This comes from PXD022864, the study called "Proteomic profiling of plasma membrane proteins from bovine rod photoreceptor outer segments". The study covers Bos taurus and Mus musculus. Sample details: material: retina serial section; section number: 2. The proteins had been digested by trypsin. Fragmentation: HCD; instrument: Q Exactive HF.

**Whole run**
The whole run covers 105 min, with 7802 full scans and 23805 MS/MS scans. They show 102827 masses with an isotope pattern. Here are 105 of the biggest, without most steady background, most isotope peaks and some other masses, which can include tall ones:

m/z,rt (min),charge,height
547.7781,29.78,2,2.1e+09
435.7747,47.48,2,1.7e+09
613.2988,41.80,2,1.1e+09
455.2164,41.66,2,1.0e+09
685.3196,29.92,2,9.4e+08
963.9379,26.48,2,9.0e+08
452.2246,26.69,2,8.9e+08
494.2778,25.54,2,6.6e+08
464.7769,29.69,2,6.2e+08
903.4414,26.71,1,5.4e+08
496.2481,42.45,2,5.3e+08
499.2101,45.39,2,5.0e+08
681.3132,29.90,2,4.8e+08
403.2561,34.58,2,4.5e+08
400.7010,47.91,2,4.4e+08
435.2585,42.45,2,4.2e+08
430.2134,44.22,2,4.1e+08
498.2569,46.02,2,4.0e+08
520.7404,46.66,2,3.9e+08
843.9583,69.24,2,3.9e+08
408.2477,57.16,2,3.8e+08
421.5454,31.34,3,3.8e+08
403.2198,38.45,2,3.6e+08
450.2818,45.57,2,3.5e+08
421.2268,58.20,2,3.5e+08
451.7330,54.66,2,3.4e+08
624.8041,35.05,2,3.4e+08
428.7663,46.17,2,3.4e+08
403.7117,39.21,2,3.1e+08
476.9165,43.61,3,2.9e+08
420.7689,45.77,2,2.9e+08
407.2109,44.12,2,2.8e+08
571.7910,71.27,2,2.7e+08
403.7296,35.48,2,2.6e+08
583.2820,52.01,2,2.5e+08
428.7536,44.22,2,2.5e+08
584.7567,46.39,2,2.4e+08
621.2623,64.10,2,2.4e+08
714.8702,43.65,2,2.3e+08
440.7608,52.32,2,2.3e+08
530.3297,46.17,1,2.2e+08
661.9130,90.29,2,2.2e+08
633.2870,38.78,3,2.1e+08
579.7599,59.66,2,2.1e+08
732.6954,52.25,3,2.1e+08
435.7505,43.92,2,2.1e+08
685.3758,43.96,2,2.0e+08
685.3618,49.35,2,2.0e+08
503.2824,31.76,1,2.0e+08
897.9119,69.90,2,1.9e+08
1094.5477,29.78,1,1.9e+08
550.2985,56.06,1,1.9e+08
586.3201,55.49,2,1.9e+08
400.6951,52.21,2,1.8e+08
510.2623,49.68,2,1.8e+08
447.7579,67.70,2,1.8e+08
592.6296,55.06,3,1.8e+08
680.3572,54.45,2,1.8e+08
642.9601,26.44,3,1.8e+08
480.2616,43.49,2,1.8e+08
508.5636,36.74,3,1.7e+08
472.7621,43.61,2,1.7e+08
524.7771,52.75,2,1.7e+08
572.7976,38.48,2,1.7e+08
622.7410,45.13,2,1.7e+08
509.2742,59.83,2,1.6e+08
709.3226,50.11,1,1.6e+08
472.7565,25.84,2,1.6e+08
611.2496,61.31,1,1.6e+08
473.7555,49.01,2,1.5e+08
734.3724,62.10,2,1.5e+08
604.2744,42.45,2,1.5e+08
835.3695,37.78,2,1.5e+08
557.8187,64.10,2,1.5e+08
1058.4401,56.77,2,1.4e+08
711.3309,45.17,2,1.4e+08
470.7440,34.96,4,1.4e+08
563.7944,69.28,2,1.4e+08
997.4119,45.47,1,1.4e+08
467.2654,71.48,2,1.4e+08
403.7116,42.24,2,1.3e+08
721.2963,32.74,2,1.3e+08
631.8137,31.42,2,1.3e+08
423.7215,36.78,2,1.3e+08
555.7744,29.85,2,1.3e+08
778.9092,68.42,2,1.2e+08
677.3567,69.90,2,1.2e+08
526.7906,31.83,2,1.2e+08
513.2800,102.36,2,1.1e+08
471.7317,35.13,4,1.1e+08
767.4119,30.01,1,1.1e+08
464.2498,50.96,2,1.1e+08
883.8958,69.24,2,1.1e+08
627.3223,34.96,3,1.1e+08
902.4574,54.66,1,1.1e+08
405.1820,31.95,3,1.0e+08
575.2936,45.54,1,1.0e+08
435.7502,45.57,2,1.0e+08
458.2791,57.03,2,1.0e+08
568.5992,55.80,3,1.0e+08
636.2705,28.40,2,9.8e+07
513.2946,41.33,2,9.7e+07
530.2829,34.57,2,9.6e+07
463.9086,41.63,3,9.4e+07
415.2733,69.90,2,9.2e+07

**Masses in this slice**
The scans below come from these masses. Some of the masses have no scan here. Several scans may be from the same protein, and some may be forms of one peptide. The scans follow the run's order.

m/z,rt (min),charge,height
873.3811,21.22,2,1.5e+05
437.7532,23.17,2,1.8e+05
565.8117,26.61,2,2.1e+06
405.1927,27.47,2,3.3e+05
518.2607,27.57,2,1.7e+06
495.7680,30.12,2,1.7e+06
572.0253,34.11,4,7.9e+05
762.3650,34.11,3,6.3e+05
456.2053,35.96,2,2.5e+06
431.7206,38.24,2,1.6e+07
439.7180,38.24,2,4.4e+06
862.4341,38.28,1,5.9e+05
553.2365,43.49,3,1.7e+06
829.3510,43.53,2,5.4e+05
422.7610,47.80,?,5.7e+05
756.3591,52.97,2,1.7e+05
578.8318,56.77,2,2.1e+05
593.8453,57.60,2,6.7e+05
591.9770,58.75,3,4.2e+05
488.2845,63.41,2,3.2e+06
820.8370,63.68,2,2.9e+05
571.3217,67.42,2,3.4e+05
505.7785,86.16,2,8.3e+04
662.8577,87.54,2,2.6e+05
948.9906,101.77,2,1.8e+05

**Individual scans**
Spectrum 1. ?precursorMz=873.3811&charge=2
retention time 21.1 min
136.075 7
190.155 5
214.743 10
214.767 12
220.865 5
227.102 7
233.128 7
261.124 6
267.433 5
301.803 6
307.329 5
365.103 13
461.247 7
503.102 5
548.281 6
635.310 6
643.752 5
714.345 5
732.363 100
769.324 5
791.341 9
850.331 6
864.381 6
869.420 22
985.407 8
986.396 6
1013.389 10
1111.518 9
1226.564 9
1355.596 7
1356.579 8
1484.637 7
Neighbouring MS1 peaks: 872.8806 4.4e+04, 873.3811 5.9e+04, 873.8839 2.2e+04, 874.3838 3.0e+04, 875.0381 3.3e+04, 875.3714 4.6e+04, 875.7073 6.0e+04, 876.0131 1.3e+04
Matched peaks:
| m/z | ion |
|---|---|
| 136.075 | Y immonium |
| 227.102 | int(PE) |
| 233.128 | a2+ |
| 261.124 | b2+ |
| 461.247 | y4+ |
| 548.281 | y5+ |
| 635.310 | y6+ |
| 714.345 | y7-H2O+ |
| 732.363 | y7+ |
| 791.341 | y14++ |
| 864.381 | parent-NH3++ |
| 869.420 | y8+ |
| 985.407 | a8+ |
| 1013.389 | b8+ |
| 1111.518 | y10+ |
| 1226.564 | y11+ |
| 1355.596 | y12+ |
| 1484.637 | y13+ |
Candidates, best first: {"YPEEDNQHPSSAQSR via the M+1 peak": "very high, 99%"}
From: Ras-related protein Rab-28 (Rab28, A0A0J9YV85)

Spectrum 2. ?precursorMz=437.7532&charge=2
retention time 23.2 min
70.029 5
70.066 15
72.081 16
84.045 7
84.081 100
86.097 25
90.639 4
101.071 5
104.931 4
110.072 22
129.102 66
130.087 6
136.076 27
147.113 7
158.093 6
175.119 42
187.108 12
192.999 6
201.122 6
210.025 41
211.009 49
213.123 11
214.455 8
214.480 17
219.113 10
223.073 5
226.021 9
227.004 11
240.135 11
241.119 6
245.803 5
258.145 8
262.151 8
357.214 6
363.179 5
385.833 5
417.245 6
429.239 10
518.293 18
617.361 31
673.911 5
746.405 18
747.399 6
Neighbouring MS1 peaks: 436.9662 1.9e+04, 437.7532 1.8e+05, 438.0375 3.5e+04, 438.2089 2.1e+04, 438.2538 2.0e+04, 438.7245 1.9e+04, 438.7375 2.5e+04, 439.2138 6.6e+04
Matched peaks:
| m/z | ion |
|---|---|
| 72.081 | V immonium |
| 84.045 | E-H2O immonium |
| 84.081 | K-NH3 immonium |
| 86.097 | L/I immonium |
| 158.093 | y1-NH3+ |
| 175.119 | y1+ |
| 240.135 | b2-H2O+ |
| 241.119 | b2-NH3+ |
| 258.145 | b2+ |
| 357.214 | b3+ |
| 417.245 | y3+ |
| 429.239 | parent-NH3++ |
| 518.293 | y4+ |
| 617.361 | y5+ |
| 746.405 | y6+ |
Candidates, best first: {"KEVTLER": "very high, 99%"}
From: Guanine nucleotide-binding protein G(T) subunit gamma-T1 (Gngt1, Q61012)

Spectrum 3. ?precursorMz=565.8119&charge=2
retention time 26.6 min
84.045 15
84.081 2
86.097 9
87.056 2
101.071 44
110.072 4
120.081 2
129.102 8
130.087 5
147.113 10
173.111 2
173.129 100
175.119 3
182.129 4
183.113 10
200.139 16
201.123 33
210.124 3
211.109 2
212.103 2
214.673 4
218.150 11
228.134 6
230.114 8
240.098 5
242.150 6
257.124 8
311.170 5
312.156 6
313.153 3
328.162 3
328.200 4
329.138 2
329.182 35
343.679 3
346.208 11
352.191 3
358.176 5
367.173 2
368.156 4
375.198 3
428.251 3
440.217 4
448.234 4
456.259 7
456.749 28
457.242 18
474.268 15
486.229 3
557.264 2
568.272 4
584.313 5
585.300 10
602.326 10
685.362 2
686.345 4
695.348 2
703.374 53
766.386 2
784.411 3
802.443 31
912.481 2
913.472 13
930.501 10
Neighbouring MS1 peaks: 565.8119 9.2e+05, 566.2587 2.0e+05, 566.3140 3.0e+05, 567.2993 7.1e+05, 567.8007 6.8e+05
Matched peaks:
| m/z | ion |
|---|---|
| 84.045 | E-H2O immonium |
| 84.081 | K-NH3 immonium |
| 101.071 | Q immonium |
| 129.102 | y1-H2O+ |
| 130.087 | y1-NH3+ |
| 147.113 | y1+ |
| 200.139 | y2-H2O+ |
| 201.123 | y2-NH3+ |
| 218.150 | y2+ |
| 311.170 | b3-H2O+ |
| 312.156 | b3-NH3+ |
| 328.162 | int(QQA) |
| 328.200 | int(AKQ) |
| 329.182 | b3+ |
| 440.217 | b4-NH3+ |
| 448.234 | b8-H2O++ |
| 456.259 | int(AKQQ) |
| 457.242 | b4+ |
| 568.272 | b5-NH3+ |
| 585.300 | b5+ |
| 802.443 | y7+ |
| 913.472 | b8+ |
Candidates, best first: {"EAKQQAKEAK": "high, 95%"}
From: Leucine-rich repeat-containing protein 59 (Lrrc59, Q922Q8)

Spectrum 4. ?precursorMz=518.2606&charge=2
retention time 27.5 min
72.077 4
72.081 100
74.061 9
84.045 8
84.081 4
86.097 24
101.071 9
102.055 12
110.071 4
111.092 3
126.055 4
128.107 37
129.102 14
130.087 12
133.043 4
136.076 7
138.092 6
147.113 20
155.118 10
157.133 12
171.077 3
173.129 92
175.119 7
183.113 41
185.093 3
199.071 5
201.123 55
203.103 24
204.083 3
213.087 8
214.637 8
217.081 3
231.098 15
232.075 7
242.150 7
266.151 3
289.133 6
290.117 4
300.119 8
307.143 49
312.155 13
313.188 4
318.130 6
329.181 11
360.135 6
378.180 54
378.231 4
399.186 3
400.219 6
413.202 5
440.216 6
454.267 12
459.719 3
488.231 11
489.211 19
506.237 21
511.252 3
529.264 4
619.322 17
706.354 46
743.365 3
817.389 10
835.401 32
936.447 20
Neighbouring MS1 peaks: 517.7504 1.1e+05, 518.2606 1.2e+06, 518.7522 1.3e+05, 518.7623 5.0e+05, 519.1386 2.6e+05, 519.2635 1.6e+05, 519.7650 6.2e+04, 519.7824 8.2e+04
Matched peaks:
| m/z | ion |
|---|---|
| 72.081 | V immonium |
| 74.061 | T immonium |
| 84.045 | E-H2O immonium |
| 84.081 | K-NH3 immonium |
| 86.097 | L/I immonium |
| 101.071 | Q immonium |
| 102.055 | E immonium |
| 129.102 | y1-H2O+ |
| 130.087 | y1-NH3+ |
| 133.043 | C(cam) immonium |
| 147.113 | y1+ |
| 173.129 | a2+ |
| 183.113 | b2-H2O+ |
| 199.071 | int(ES-H2O) |
| 201.123 | b2+ |
| 203.103 | int(TE-CO) |
| 213.087 | int(TE-H2O) |
| 217.081 | int(ES) |
| 231.098 | int(TE) |
| 232.075 | int(AC[+57.0215]) |
| 242.150 | int(IQ) |
| 289.133 | y2-H2O+ |
| 290.117 | y2-NH3+ |
| 300.119 | int(TES-H2O) |
| 307.143 | y2+ |
| 312.155 | b3-H2O+ |
| 313.188 | int(IQA) |
| 318.130 | int(TES) |
| 329.181 | int(SIQ) |
| 360.135 | int(QAC[+57.0215]) |
| 378.180 | y3+ |
| 399.186 | b4-H2O+ |
| 400.219 | int(SIQA) |
| 459.719 | y8-H2O++ |
| 488.231 | y4-H2O+ |
| 489.211 | y4-NH3+ |
| 506.237 | y4+ |
| 619.322 | y5+ |
| 706.354 | y6+ |
| 817.389 | y7-H2O+ |
| 835.401 | y7+ |
| 936.447 | y8+ |
Candidates, best first: {"VTESIQAC[+57.0215]K": "low, 50%", "VTESLQAC[+57.0215]K": "low, 50%"}
These differ only by I and L, which have the same mass.
From: Alpha-enolase (Eno1, P17182) (or a close relative)

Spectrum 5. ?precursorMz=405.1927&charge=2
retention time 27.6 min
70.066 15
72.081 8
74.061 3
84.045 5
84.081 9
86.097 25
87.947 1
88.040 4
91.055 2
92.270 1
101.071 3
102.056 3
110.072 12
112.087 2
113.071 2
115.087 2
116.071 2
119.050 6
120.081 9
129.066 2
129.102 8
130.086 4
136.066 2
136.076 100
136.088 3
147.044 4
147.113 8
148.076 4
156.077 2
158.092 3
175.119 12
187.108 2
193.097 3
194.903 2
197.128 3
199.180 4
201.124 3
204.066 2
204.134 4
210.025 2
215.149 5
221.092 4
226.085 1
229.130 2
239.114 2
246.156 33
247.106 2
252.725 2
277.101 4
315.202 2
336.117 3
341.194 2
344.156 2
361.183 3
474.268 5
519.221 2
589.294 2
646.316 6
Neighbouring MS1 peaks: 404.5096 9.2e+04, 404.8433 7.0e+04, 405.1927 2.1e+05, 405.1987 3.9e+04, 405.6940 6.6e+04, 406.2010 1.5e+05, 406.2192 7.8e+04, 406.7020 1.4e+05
Matched peaks:
| m/z | ion |
|---|---|
| 86.097 | L/I immonium |
| 88.040 | D immonium |
| 112.087 | R-NH3 immonium |
| 136.076 | Y immonium |
| 158.092 | y1-NH3+ |
| 175.119 | y1+ |
| 193.097 | a2+ |
| 221.092 | b2+ |
| 229.130 | y2-NH3+ |
| 246.156 | y2+ |
| 336.117 | b3+ |
| 344.156 | y3-NH3+ |
| 361.183 | y3+ |
| 474.268 | y4+ |
| 589.294 | y5+ |
| 646.316 | y6+ |
Candidates, best first: {"YGDLDAR": "very high, 99%"}
From: Phosphatidate cytidylyltransferase 1 (Cds1, P98191)

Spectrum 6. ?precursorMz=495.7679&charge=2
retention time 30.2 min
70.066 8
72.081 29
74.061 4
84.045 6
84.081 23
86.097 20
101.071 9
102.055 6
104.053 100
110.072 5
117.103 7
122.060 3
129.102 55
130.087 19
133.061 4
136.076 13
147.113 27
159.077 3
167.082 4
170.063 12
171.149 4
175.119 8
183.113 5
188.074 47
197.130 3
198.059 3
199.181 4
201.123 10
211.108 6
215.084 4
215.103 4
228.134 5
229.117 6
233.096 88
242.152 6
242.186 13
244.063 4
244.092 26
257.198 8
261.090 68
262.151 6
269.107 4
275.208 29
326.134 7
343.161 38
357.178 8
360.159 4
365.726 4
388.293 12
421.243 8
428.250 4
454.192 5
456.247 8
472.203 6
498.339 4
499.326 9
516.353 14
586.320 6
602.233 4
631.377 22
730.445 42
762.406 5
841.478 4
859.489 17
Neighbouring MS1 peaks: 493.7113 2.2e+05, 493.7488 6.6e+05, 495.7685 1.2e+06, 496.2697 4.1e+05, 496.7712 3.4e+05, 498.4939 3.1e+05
Matched peaks:
| m/z | ion |
|---|---|
| 72.081 | V immonium |
| 84.045 | E-H2O immonium |
| 84.081 | K-NH3 immonium |
| 86.097 | L/I immonium |
| 101.071 | Q immonium |
| 102.055 | E immonium |
| 104.053 | M immonium |
| 129.102 | y1-H2O+ |
| 130.087 | y1-NH3+ |
| 147.113 | y1+ |
| 201.123 | int(EV-CO) |
| 211.108 | int(EV-H2O) |
| 215.103 | int(VD) |
| 229.117 | int(EV) |
| 233.096 | a2+ |
| 242.152 | int(QL) |
| 242.186 | int(LK) |
| 244.092 | int(DQ) |
| 257.198 | y2-H2O+ |
| 261.090 | b2+ |
| 275.208 | y2+ |
| 343.161 | int(VDQ) |
| 357.178 | int(DQL) |
| 360.159 | b3+ |
| 365.726 | y6++ |
| 388.293 | y3+ |
| 421.243 | y7-H2O++ |
| 456.247 | int(VDQL) |
| 472.203 | int(EVDQ) |
| 498.339 | y4-H2O+ |
| 499.326 | y4-NH3+ |
| 516.353 | y4+ |
| 631.377 | y5+ |
| 730.445 | y6+ |
| 841.478 | y7-H2O+ |
| 859.489 | y7+ |
Candidates, best first: {"MEVDQLKK": "very high, 99%"}
From: Guanine nucleotide-binding protein G(T) subunit gamma-T1 (Gngt1, Q61012)

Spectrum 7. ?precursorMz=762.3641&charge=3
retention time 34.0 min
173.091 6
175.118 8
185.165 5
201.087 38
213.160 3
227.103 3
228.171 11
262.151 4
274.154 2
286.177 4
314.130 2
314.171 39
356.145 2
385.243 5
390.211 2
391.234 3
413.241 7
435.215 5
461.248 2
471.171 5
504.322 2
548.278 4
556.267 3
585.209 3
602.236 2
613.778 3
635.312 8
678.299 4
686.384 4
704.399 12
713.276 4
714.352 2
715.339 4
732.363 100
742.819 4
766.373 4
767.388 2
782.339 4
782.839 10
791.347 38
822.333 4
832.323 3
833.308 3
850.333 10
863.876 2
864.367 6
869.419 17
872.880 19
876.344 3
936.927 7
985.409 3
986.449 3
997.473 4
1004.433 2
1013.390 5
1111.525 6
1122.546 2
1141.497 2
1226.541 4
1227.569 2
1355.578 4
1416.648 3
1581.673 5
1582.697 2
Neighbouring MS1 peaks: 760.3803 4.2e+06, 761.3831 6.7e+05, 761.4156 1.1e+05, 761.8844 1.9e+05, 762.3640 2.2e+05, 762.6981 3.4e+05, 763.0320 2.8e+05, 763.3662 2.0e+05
Matched peaks:
| m/z | ion |
|---|---|
| 173.091 | a2+ |
| 175.118 | y1+ |
| 185.165 | int(IV-CO) |
| 201.087 | b2+ |
| 213.160 | int(IV) |
| 227.103 | int(PE) |
| 228.171 | int(VK) |
| 262.151 | y2+ |
| 286.177 | a3+ |
| 314.171 | b3+ |
| 356.145 | int(PEE) |
| 385.243 | a4+ |
| 390.211 | y3+ |
| 391.234 | int(VKY) |
| 413.241 | b4+ |
| 435.215 | y8++ |
| 461.248 | y4+ |
| 471.171 | int(PEED) |
| 548.278 | y5+ |
| 556.267 | y10++ |
| 613.778 | y11++ |
| 635.312 | y6+ |
| 678.299 | y12++ |
| 686.384 | b6-H2O+ |
| 704.399 | b6+ |
| 713.276 | int(PEEDNQ) |
| 714.352 | y7-H2O+ |
| 715.339 | y7-NH3+ |
| 732.363 | y7+ |
| 742.819 | y13++ |
| 782.339 | y14-H2O++ |
| 782.839 | y14-NH3++ |
| 791.347 | y14++ |
| 863.876 | y15-H2O++ |
| 864.367 | y15-NH3++ |
| 869.419 | y8+ |
| 872.880 | y15++ |
| 936.927 | y16++ |
| 986.449 | y17++ |
| 997.473 | y9+ |
| 1111.525 | y10+ |
| 1226.541 | y11+ |
| 1355.578 | y12+ |
| 1416.648 | b12+ |
| 1581.673 | y14+ |
Candidates, best first: {"AEIVKYPEEDNQHPSSAQSR": "very high, 99%"}
From: Ras-related protein Rab-28 (Rab28, A0A0J9YV85)

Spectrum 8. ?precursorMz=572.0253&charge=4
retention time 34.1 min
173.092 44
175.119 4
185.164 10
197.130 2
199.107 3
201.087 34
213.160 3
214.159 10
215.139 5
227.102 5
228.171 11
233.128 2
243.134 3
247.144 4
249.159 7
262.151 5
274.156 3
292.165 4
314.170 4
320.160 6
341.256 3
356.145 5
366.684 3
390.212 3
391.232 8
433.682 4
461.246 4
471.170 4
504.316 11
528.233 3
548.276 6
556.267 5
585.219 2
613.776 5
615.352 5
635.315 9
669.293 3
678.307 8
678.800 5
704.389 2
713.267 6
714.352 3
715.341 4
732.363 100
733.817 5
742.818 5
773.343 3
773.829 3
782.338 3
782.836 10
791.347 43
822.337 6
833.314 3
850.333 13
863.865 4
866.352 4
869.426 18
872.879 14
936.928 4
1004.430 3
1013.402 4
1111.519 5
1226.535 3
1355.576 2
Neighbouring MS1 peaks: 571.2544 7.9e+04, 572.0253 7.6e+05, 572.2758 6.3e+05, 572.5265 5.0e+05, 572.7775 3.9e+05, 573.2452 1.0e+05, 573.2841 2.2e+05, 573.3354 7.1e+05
Same neutral mass as scan 7, at another charge and at about the same time. Shared peaks include scan 7's y11+, y11++, y12+, y12++, y13++, y14++, y15++ and y16++.
Matched peaks:
| m/z | ion |
|---|---|
| 173.092 | a2+ |
| 175.119 | y1+ |
| 185.164 | int(IV-CO) |
| 199.107 | int(PE-CO) |
| 201.087 | b2+ |
| 213.160 | int(IV) |
| 215.139 | int(EI-CO) |
| 227.102 | int(PE) |
| 228.171 | int(VK) |
| 243.134 | int(EI) |
| 262.151 | y2+ |
| 292.165 | int(KY) |
| 314.170 | b3+ |
| 341.256 | int(IVK) |
| 356.145 | int(PEE) |
| 366.684 | y7++ |
| 390.212 | y3+ |
| 391.232 | int(VKY) |
| 461.246 | y4+ |
| 471.170 | int(PEED) |
| 504.316 | int(IVKY) |
| 548.276 | y5+ |
| 556.267 | y10++ |
| 585.219 | int(PEEDN) |
| 613.776 | y11++ |
| 635.315 | y6+ |
| 669.293 | y12-H2O++ |
| 678.307 | y12++ |
| 704.389 | b6+ |
| 714.352 | y7-H2O+ |
| 715.341 | y7-NH3+ |
| 732.363 | y7+ |
| 733.817 | y13-H2O++ |
| 742.818 | y13++ |
| 782.338 | y14-H2O++ |
| 782.836 | y14-NH3++ |
| 791.347 | y14++ |
| 863.865 | y15-H2O++ |
| 869.426 | y8+ |
| 872.879 | y15++ |
| 936.928 | y16++ |
| 1111.519 | y10+ |
| 1226.535 | y11+ |
| 1355.576 | y12+ |
Candidates, best first: {"AEIVKYPEEDNQHPSSAQSR": "very high, 99%"}
From: Ras-related protein Rab-28 (Rab28, A0A0J9YV85)

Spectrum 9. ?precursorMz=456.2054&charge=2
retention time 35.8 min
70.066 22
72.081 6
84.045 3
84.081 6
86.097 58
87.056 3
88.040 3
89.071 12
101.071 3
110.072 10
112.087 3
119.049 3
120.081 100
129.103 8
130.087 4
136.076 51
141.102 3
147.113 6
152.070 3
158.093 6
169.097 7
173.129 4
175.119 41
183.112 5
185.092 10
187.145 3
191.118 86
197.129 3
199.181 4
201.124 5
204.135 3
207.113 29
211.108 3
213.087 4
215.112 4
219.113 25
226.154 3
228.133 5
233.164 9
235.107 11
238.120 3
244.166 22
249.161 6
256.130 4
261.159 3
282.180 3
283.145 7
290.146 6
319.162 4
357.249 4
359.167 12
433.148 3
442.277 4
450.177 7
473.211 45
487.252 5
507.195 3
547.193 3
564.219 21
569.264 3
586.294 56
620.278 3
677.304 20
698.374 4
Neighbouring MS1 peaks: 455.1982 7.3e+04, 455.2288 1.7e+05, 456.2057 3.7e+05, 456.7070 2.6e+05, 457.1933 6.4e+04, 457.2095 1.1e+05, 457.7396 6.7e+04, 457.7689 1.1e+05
Matched peaks:
| m/z | ion |
|---|---|
| 86.097 | L/I immonium |
| 87.056 | N immonium |
| 88.040 | D immonium |
| 112.087 | R-NH3 immonium |
| 136.076 | Y immonium |
| 158.093 | y1-NH3+ |
| 175.119 | y1+ |
| 207.113 | a2+ |
| 235.107 | b2+ |
| 290.146 | y2+ |
| 433.148 | y3-NH3+ |
| 450.177 | y3+ |
| 547.193 | y4-NH3+ |
| 564.219 | y4+ |
| 677.304 | y5+ |
Candidates, best first: {"AYLNC[+57.0215]DR": "very high, 98%"}
From: Rod cGMP-specific 3',5'-cyclic phosphodiesterase subunit beta (PDE6B, P23439, Bos taurus)

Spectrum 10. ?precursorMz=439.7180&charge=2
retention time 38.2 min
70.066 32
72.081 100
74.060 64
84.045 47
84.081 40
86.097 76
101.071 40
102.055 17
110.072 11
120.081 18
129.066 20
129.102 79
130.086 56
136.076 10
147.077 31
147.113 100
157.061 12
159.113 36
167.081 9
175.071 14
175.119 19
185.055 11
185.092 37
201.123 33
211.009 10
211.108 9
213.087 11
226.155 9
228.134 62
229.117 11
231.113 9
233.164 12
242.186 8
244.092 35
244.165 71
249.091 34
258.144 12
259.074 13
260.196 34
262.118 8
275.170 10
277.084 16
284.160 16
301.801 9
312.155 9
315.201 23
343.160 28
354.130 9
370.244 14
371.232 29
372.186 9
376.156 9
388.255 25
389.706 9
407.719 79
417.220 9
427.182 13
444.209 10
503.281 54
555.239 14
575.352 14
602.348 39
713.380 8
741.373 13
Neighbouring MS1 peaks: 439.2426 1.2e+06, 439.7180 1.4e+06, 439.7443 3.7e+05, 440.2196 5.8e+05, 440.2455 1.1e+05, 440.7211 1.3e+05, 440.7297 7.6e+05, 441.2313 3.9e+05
Matched peaks:
| m/z | ion |
|---|---|
| 72.081 | V immonium |
| 84.045 | E-H2O immonium |
| 84.081 | K-NH3 immonium |
| 86.097 | L/I immonium |
| 101.071 | Q immonium |
| 102.055 | E immonium |
| 129.102 | y1-H2O+ |
| 130.086 | y1-NH3+ |
| 147.113 | y1+ |
| 213.087 | b2-CH4SO+ |
| 242.186 | y2-H2O+ |
| 249.091 | a2+ |
| 259.074 | b2-H2O+ |
| 260.196 | y2+ |
| 277.084 | b2+ |
| 312.155 | b3-CH4SO+ |
| 343.160 | int(VDQ) |
| 370.244 | y3-H2O+ |
| 371.232 | y3-NH3+ |
| 376.156 | b3+ |
| 388.255 | y3+ |
| 407.719 | parent-CH4SO++ |
| 427.182 | b4-CH4SO+ |
| 503.281 | y4+ |
| 555.239 | b5-CH4SO+ |
| 602.348 | y5+ |
| 713.380 | y6-H2O+ |
Candidates, best first: {"M[+15.9949]EVDQLK": "very high, 99%"}
From: Guanine nucleotide-binding protein G(T) subunit gamma-T1 (Gngt1, Q61012)

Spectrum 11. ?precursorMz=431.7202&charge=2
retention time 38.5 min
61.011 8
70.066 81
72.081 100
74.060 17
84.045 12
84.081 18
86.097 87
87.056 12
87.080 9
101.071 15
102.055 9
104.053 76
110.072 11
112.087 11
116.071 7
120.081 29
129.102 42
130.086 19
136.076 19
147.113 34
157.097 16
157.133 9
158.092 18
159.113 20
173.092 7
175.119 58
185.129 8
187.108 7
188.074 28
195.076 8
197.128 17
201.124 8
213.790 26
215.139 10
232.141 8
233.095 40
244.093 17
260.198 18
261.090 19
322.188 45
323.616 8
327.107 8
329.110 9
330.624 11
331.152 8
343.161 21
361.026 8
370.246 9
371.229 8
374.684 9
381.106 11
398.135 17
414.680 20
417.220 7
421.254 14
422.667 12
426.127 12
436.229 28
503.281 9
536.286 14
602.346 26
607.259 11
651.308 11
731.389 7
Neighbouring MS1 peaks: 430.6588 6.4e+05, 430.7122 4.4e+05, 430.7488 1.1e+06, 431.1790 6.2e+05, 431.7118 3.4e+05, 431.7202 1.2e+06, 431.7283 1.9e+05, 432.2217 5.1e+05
Compared with scan 10, the neutral mass is about 16.00 Da lighter. The peaks in common include scan 10's y1+, y2+, y4+ and y5+. Moved by the same mass: scan 10's b2+ to 261.090.
Matched peaks:
| m/z | ion |
|---|---|
| 72.081 | V immonium |
| 84.045 | E-H2O immonium |
| 84.081 | K-NH3 immonium |
| 86.097 | L/I immonium |
| 101.071 | Q immonium |
| 102.055 | E immonium |
| 104.053 | M immonium |
| 129.102 | y1-H2O+ |
| 130.086 | y1-NH3+ |
| 147.113 | y1+ |
| 233.095 | a2+ |
| 260.198 | y2+ |
| 261.090 | b2+ |
| 343.161 | int(VDQ) |
| 370.246 | y3-H2O+ |
| 371.229 | y3-NH3+ |
| 503.281 | y4+ |
| 602.346 | y5+ |
| 731.389 | y6+ |
Candidates, best first: {"MEVDQLK": "very high, 99%"}
From: Guanine nucleotide-binding protein G(T) subunit gamma-T1 (Gngt1, Q61012)

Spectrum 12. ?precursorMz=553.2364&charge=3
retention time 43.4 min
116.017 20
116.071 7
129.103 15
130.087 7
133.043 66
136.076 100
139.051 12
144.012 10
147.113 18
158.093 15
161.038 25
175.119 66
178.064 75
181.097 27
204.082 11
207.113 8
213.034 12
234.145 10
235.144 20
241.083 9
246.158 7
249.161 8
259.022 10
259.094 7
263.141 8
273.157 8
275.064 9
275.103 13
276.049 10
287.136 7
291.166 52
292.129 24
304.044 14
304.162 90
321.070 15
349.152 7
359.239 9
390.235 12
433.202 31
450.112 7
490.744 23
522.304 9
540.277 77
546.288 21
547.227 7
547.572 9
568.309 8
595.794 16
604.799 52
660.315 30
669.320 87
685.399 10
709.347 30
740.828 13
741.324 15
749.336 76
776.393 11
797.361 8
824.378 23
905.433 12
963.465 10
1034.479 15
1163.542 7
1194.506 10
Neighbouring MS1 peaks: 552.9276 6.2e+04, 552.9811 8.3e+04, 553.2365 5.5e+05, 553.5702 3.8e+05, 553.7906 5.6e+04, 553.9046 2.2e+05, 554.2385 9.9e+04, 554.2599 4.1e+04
Matched peaks:
| m/z | ion |
|---|---|
| 133.043 | a1+ |
| 136.076 | Y immonium |
| 158.093 | y1-NH3+ |
| 175.119 | y1+ |
| 241.083 | int(EE-H2O) |
| 259.094 | int(EE) |
| 287.136 | y2-NH3+ |
| 304.162 | y2+ |
| 321.070 | b2+ |
| 433.202 | y3+ |
| 450.112 | b3+ |
| 490.744 | y7++ |
| 540.277 | y8++ |
| 546.288 | y4+ |
| 547.227 | parent-H2O+++ |
| 595.794 | y9-H2O++ |
| 604.799 | y9++ |
| 660.315 | y10-H2O++ |
| 669.320 | y10++ |
| 709.347 | y5+ |
| 740.828 | y11-NH3++ |
| 741.324 | y11-NH3++ isotope |
| 749.336 | y11++ |
| 824.378 | y6+ |
Candidates, best first: {"C[+57.0215]C[+57.0215]EEVRDYIEER": "very high, 99%"}
From: Guanine nucleotide-binding protein G(T) subunit gamma-T1 (Gngt1, Q61012)

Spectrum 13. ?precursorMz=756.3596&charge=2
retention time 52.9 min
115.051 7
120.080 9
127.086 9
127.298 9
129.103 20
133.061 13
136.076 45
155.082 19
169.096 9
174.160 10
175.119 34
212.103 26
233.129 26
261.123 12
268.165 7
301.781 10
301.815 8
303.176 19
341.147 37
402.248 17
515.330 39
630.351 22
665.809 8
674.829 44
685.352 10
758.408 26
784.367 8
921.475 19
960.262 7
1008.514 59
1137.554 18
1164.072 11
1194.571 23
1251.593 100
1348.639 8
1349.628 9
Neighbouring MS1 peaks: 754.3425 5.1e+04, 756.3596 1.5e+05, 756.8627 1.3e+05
Matched peaks:
| m/z | ion |
|---|---|
| 115.051 | int(GG) |
| 127.086 | int(PG-CO) |
| 136.076 | Y immonium |
| 155.082 | int(PG) |
| 175.119 | y1+ |
| 212.103 | int(PGG) |
| 233.129 | a2+ |
| 261.123 | b2+ |
| 303.176 | y2+ |
| 341.147 | int(PGGE) |
| 402.248 | y3+ |
| 515.330 | y4+ |
| 630.351 | y5+ |
| 674.829 | y12++ |
| 758.408 | y6+ |
| 921.475 | y7+ |
| 1008.514 | y8+ |
| 1137.554 | y9+ |
| 1194.571 | y10+ |
| 1251.593 | y11+ |
| 1348.639 | y12+ |
Candidates, best first: {"YPGGESYQDLVQR": "very high, 99%"}
From: 6-phosphofructo-2-kinase/fructose-2,6-bisphosphatase 2 (Pfkfb2, P70265)

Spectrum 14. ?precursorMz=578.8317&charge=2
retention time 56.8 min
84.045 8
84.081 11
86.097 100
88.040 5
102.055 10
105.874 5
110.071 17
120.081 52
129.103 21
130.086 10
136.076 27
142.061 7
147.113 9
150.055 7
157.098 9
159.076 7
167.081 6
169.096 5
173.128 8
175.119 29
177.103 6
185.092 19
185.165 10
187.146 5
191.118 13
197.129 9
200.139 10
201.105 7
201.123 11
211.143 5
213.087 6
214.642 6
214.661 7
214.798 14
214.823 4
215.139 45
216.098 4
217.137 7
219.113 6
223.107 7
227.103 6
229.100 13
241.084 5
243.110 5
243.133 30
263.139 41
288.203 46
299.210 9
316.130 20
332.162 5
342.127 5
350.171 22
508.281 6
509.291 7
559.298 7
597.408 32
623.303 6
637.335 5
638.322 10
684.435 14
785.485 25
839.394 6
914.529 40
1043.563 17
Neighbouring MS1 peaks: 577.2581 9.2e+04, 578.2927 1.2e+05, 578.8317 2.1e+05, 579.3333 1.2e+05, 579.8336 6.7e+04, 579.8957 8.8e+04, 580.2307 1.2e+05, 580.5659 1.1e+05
Matched peaks:
| m/z | ion |
|---|---|
| 84.045 | E-H2O immonium |
| 86.097 | L/I immonium |
| 102.055 | E immonium |
| 157.098 | int(SP-CO) |
| 167.081 | int(SP-H2O) |
| 175.119 | y1+ |
| 185.092 | int(SP) |
| 211.143 | int(PI) |
| 215.139 | a2+ |
| 243.133 | b2+ |
| 288.203 | y2+ |
| 299.210 | y5++ |
| 597.408 | y5+ |
| 684.435 | y6+ |
| 785.485 | y7+ |
| 914.529 | y8+ |
| 1043.563 | y9+ |
Candidates, best first: {"IEETSPIVLR": "very high, 99%"}
From: Protein FAM78B (Fam78b, Q8BQN5)

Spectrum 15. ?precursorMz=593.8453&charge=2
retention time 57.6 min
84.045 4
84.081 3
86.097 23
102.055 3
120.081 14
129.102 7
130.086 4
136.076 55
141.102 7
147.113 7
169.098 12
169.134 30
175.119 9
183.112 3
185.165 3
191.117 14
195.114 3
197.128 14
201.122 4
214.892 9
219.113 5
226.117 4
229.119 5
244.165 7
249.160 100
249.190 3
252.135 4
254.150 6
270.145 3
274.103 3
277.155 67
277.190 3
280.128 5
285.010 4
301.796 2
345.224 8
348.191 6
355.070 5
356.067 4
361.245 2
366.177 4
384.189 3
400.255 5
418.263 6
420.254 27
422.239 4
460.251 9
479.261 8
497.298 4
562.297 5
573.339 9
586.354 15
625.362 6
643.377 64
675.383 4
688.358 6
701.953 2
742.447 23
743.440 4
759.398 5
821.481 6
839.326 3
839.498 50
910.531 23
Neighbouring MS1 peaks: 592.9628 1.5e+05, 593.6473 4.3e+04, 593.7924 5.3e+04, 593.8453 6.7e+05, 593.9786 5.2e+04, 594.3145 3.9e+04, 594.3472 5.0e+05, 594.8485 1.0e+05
Matched peaks:
| m/z | ion |
|---|---|
| 84.081 | K-NH3 immonium |
| 86.097 | L/I immonium |
| 129.102 | y1-H2O+ |
| 130.086 | y1-NH3+ |
| 136.076 | Y immonium |
| 141.102 | int(AP-CO) |
| 147.113 | y1+ |
| 169.098 | int(AP) |
| 169.134 | int(PV-CO) |
| 197.128 | int(PV) |
| 226.117 | int(GPA) |
| 249.160 | a2+ |
| 254.150 | int(PVG) |
| 277.155 | b2+ |
| 348.191 | b3+ |
| 361.245 | y3+ |
| 400.255 | y4-H2O+ |
| 418.263 | y4+ |
| 420.254 | y9++ |
| 422.239 | int(PVGPA) |
| 479.261 | int(PVGPAG) |
| 586.354 | y6+ |
| 625.362 | y7-H2O+ |
| 643.377 | y7+ |
| 742.447 | y8+ |
| 821.481 | y9-H2O+ |
| 839.498 | y9+ |
| 910.531 | y10+ |
Candidates, best first: {"YLAPVGPAGTLK": "very high, 99%"}
From: Fascin-2 (Fscn2, Q32M02)

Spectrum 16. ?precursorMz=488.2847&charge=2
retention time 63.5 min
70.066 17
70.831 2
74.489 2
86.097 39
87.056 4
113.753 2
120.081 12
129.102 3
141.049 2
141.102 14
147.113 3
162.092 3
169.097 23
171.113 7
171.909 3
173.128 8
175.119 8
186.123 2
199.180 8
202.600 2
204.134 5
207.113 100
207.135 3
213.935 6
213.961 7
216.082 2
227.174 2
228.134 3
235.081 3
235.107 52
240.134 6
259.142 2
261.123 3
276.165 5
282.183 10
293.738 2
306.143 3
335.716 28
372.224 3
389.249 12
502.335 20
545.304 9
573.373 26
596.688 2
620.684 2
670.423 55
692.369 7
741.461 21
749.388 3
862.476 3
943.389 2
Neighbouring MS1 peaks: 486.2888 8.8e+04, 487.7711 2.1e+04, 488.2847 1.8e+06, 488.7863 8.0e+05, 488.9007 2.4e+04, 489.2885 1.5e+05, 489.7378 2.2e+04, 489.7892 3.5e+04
Matched peaks:
| m/z | ion |
|---|---|
| 70.066 | P immonium |
| 86.097 | L/I immonium |
| 120.081 | F immonium |
| 141.102 | int(AP-CO) |
| 169.097 | int(AP) |
| 175.119 | y1+ |
| 199.180 | int(IL-CO) |
| 207.113 | a2+ |
| 227.174 | int(IL) |
| 235.107 | b2+ |
| 240.134 | int(APA) |
| 259.142 | y2-NH3+ |
| 276.165 | y2+ |
| 282.183 | int(PAI) |
| 306.143 | b3+ |
| 335.716 | y6++ |
| 372.224 | y3-NH3+ |
| 389.249 | y3+ |
| 502.335 | y4+ |
| 573.373 | y5+ |
| 670.423 | y6+ |
| 741.461 | y7+ |
Candidates, best first: {"SFAPAILTR": "very high, 99%"}
From: Lens fiber major intrinsic protein (Mip, P51180)

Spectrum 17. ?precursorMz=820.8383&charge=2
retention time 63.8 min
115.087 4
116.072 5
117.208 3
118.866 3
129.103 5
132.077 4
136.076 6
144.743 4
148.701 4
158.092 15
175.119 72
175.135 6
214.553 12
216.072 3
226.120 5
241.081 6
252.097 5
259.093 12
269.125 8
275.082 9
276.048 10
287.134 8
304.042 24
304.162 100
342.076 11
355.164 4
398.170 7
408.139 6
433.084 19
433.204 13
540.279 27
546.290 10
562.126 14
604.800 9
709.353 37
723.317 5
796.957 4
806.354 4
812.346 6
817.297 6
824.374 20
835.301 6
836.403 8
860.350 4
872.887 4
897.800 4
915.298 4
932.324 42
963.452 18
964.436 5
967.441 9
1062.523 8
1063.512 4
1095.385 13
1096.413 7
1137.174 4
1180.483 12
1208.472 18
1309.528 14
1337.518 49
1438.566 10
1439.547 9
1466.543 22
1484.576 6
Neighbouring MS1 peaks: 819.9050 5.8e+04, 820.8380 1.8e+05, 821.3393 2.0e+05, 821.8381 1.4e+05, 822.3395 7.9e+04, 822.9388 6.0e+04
Against scan 12, the neutral mass is about 17.03 Da lighter. Recurring here: scan 12's y1+, y2+, y3+, y4+, y5+, y6+, y8++ and y9++. Moved by the same mass: scan 12's b2+ to 304.042, b3+ to 433.084.
Matched peaks:
| m/z | ion |
|---|---|
| 136.076 | Y immonium |
| 158.092 | y1-NH3+ |
| 175.119 | y1+ |
| 241.081 | int(EE-H2O) |
| 259.093 | int(EE) |
| 276.048 | a2+ |
| 287.134 | y2-NH3+ |
| 304.042 | b2+ |
| 304.162 | y2+ |
| 433.084 | b3+ |
| 433.204 | y3+ |
| 540.279 | y8++ |
| 546.290 | y4+ |
| 562.126 | b4+ |
| 604.800 | y9++ |
| 709.353 | y5+ |
| 817.297 | b6+ |
| 824.374 | y6+ |
| 915.298 | b7-NH3+ |
| 932.324 | b7+ |
| 963.452 | y7-NH3+ |
| 1062.523 | y8-NH3+ |
| 1095.385 | b8+ |
| 1180.483 | a9+ |
| 1208.472 | b9+ |
| 1337.518 | b10+ |
| 1438.566 | a11+ |
| 1466.543 | b11+ |
Candidates, best first: {"C[+39.9949]C[+57.0215]EEVRDYIEER": "high, 90%"}
From: Guanine nucleotide-binding protein G(T) subunit gamma-T1 (Gngt1, Q61012)

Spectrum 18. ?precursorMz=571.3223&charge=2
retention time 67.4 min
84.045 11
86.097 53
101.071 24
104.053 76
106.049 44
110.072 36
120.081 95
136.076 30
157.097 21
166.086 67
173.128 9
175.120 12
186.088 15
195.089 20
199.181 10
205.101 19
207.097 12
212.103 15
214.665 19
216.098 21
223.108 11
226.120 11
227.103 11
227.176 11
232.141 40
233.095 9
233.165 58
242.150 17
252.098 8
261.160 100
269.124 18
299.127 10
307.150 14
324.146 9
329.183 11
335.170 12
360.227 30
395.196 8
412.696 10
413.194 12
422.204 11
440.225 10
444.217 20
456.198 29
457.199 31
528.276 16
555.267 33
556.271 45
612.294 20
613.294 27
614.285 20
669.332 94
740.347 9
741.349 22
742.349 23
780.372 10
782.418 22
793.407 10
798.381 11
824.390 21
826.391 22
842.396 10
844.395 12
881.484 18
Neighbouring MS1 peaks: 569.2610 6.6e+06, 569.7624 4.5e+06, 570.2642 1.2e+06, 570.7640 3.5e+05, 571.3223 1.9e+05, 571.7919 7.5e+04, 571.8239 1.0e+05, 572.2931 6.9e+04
Matched peaks:
| m/z | ion |
|---|---|
| 84.045 | Q-NH3 immonium |
| 86.097 | L/I immonium |
| 101.071 | Q immonium |
| 120.081 | F immonium |
| 175.120 | y1+ |
| 232.141 | y2+ |
| 233.165 | a2+ |
| 261.160 | b2+ |
| 335.170 | y6++ |
| 360.227 | b3+ |
| 444.217 | y4+ |
| 669.332 | y6+ |
| 782.418 | y7+ |
| 881.484 | y8+ |
Candidates, best first: {"FLVLPQPDGR": "very high, 99%"}
From: Fascin-2 (Fscn2, Q32M02)

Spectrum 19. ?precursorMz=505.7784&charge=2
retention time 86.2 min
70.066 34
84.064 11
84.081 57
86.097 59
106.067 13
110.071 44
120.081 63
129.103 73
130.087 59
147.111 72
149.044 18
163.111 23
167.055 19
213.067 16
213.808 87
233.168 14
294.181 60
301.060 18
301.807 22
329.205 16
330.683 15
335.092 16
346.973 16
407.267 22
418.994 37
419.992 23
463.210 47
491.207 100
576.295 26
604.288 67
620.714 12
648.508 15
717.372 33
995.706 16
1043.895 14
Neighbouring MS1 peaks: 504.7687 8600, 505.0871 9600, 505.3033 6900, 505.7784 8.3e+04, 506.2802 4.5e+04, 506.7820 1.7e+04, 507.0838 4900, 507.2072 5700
Matched peaks:
| m/z | ion |
|---|---|
| 70.066 | P immonium |
| 84.081 | K-NH3 immonium |
| 86.097 | L/I immonium |
| 110.071 | H immonium |
| 120.081 | F immonium |
| 129.103 | y1-H2O+ |
| 130.087 | y1-NH3+ |
| 147.111 | y1+ |
| 213.067 | a2+ |
| 294.181 | y2+ |
| 329.205 | y5++ |
| 407.267 | y3+ |
| 463.210 | a4+ |
| 491.207 | b4+ |
| 576.295 | a5+ |
| 604.288 | b5+ |
| 717.372 | b6+ |
Candidates, best first: {"C[+39.9949]PLHIIFK": "moderate, 70%"}
From: 6-phosphofructo-2-kinase/fructose-2,6-bisphosphatase 2 (Pfkfb2, P70265), if the peptide is right

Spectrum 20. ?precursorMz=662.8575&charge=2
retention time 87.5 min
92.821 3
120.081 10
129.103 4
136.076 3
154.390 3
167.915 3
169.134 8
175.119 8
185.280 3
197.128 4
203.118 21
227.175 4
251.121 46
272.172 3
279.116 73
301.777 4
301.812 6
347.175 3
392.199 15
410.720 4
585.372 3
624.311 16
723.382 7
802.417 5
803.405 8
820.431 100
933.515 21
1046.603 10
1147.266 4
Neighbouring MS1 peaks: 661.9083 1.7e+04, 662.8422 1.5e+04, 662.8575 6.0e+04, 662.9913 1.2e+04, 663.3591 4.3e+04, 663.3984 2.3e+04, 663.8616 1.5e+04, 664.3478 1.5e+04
Matched peaks:
| m/z | ion |
|---|---|
| 120.081 | F immonium |
| 169.134 | int(PV-CO) |
| 175.119 | y1+ |
| 197.128 | int(PV) |
| 227.175 | int(IL) |
| 251.121 | a2+ |
| 279.116 | b2+ |
| 392.199 | b3+ |
| 410.720 | y8++ |
| 624.311 | y6+ |
| 723.382 | y7+ |
| 802.417 | y8-H2O+ |
| 803.405 | y8-NH3+ |
| 820.431 | y8+ |
| 933.515 | y9+ |
| 1046.603 | y10+ |
Candidates, best first: {"FMILPVGASSFR": "very high, 99%"}
From: Alpha-enolase (Eno1, P17182) (or a close relative)

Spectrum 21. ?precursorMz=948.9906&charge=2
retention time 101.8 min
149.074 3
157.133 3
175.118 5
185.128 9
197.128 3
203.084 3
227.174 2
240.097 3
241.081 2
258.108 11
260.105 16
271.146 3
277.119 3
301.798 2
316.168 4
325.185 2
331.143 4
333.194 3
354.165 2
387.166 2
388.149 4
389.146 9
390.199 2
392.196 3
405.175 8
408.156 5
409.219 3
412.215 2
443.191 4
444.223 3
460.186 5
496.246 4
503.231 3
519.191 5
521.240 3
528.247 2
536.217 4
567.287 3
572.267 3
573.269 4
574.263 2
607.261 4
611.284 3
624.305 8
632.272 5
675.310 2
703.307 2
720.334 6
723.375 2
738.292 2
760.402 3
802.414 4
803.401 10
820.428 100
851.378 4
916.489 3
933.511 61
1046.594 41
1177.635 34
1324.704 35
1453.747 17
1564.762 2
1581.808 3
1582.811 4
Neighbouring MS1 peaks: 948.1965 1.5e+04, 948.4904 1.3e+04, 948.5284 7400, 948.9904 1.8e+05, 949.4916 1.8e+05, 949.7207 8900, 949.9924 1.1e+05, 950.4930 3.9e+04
Against scan 20, the neutral mass is about 572.27 Da heavier. The peaks in common include that scan's y1+, y6+, y7+, y8+, y9+ and y10+. Moved by the same mass: scan 20's b2+ to 851.378 (b7+ here).
Matched peaks:
| m/z | ion |
|---|---|
| 157.133 | a2+ |
| 175.118 | y1+ |
| 185.128 | b2+ |
| 197.128 | int(PV) |
| 203.084 | int(AM) |
| 227.174 | int(IL) |
| 240.097 | int(QE-H2O) |
| 258.108 | int(QE) |
| 260.105 | int(MQ) |
| 277.119 | int(EF) |
| 316.168 | b3+ |
| 325.185 | int(PVGA) |
| 331.143 | int(AMQ) |
| 387.166 | int(QEF-H2O) |
| 389.146 | int(MQE) |
| 392.196 | y3-NH3+ |
| 405.175 | int(QEF) |
| 408.156 | int(EFM) |
| 409.219 | y3+ |
| 412.215 | int(PVGAS) |
| 444.223 | b4+ |
| 460.186 | int(AMQE) |
| 496.246 | y4+ |
| 521.240 | int(EFMI) |
| 536.217 | int(MQEF) |
| 567.287 | y5+ |
| 573.269 | b5+ |
| 624.305 | y6+ |
| 703.307 | b6-NH3+ |
| 720.334 | b6+ |
| 723.375 | y7+ |
| 802.414 | y8-H2O+ |
| 803.401 | y8-NH3+ |
| 820.428 | y8+ |
| 851.378 | b7+ |
| 916.489 | y9-NH3+ |
| 933.511 | y9+ |
| 1046.594 | y10+ |
| 1177.635 | y11+ |
| 1324.704 | y12+ |
| 1453.747 | y13+ |
| 1581.808 | y14+ |
| 1582.811 | y14+ isotope |
Candidates, best first: {"LAMQEFMILPVGASSFR": "very high, 99%"}
From: Alpha-enolase (Eno1, P17182) (or a close relative)

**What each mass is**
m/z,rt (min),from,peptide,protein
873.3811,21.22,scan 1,YPEEDNQHPSSAQSR via the M+1 peak,Rab28
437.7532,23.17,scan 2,KEVTLER,Gngt1
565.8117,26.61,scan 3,EAKQQAKEAK,Lrrc59
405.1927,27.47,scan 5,YGDLDAR,Cds1
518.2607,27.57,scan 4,VTESIQAC[+57.0215]K (I or L uncertain),Eno1 (or a close relative)
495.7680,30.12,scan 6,MEVDQLKK,Gngt1
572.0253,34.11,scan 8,AEIVKYPEEDNQHPSSAQSR,Rab28
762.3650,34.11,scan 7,AEIVKYPEEDNQHPSSAQSR,Rab28
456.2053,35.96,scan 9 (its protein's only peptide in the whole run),AYLNC[+57.0215]DR,PDE6B (rests on one peptide)
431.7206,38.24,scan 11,MEVDQLK,Gngt1
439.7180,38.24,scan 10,M[+15.9949]EVDQLK,Gngt1
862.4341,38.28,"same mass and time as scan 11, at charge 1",MEVDQLK,Gngt1
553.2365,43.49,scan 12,C[+57.0215]C[+57.0215]EEVRDYIEER,Gngt1
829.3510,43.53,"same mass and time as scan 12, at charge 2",C[+57.0215]C[+57.0215]EEVRDYIEER,Gngt1
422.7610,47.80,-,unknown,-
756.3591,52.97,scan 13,YPGGESYQDLVQR,Pfkfb2
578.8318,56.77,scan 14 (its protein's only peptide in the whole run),IEETSPIVLR,Fam78b (rests on one peptide)
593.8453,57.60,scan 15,YLAPVGPAGTLK,Fscn2
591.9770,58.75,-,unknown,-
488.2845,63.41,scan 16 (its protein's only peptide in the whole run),SFAPAILTR,Mip (rests on one peptide)
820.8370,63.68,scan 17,C[+39.9949]C[+57.0215]EEVRDYIEER,Gngt1
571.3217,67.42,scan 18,FLVLPQPDGR,Fscn2
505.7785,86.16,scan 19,C[+39.9949]PLHIIFK (uncertain),"Pfkfb2, if the peptide is right"
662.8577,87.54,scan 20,FMILPVGASSFR,Eno1 (or a close relative)
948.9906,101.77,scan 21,LAMQEFMILPVGASSFR,Eno1 (or a close relative)

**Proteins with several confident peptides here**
- Scans 1, 7 and 8: 2 peptides of Ras-related protein Rab-28 (Rab28, A0A0J9YV85). These scans cover residues 196-215 of its 220 residues.
- Scans 2, 6, 10, 11, 12 and 17: 4 peptides of Guanine nucleotide-binding protein G(T) subunit gamma-T1 (Gngt1, Q61012). These scans cover residues 17-30 and 36-47 of its 74 residues.
- Scans 4, 20 and 21: 3 peptides of Alpha-enolase (Eno1, P17182). These scans cover residues 163-179 and 350-358 of its 434 residues. Each could also come from a close relative.
- Scans 15 and 18: 2 peptides of Fascin-2 (Fscn2, Q32M02). These scans cover residues 90-99 and 228-239 of its 492 residues.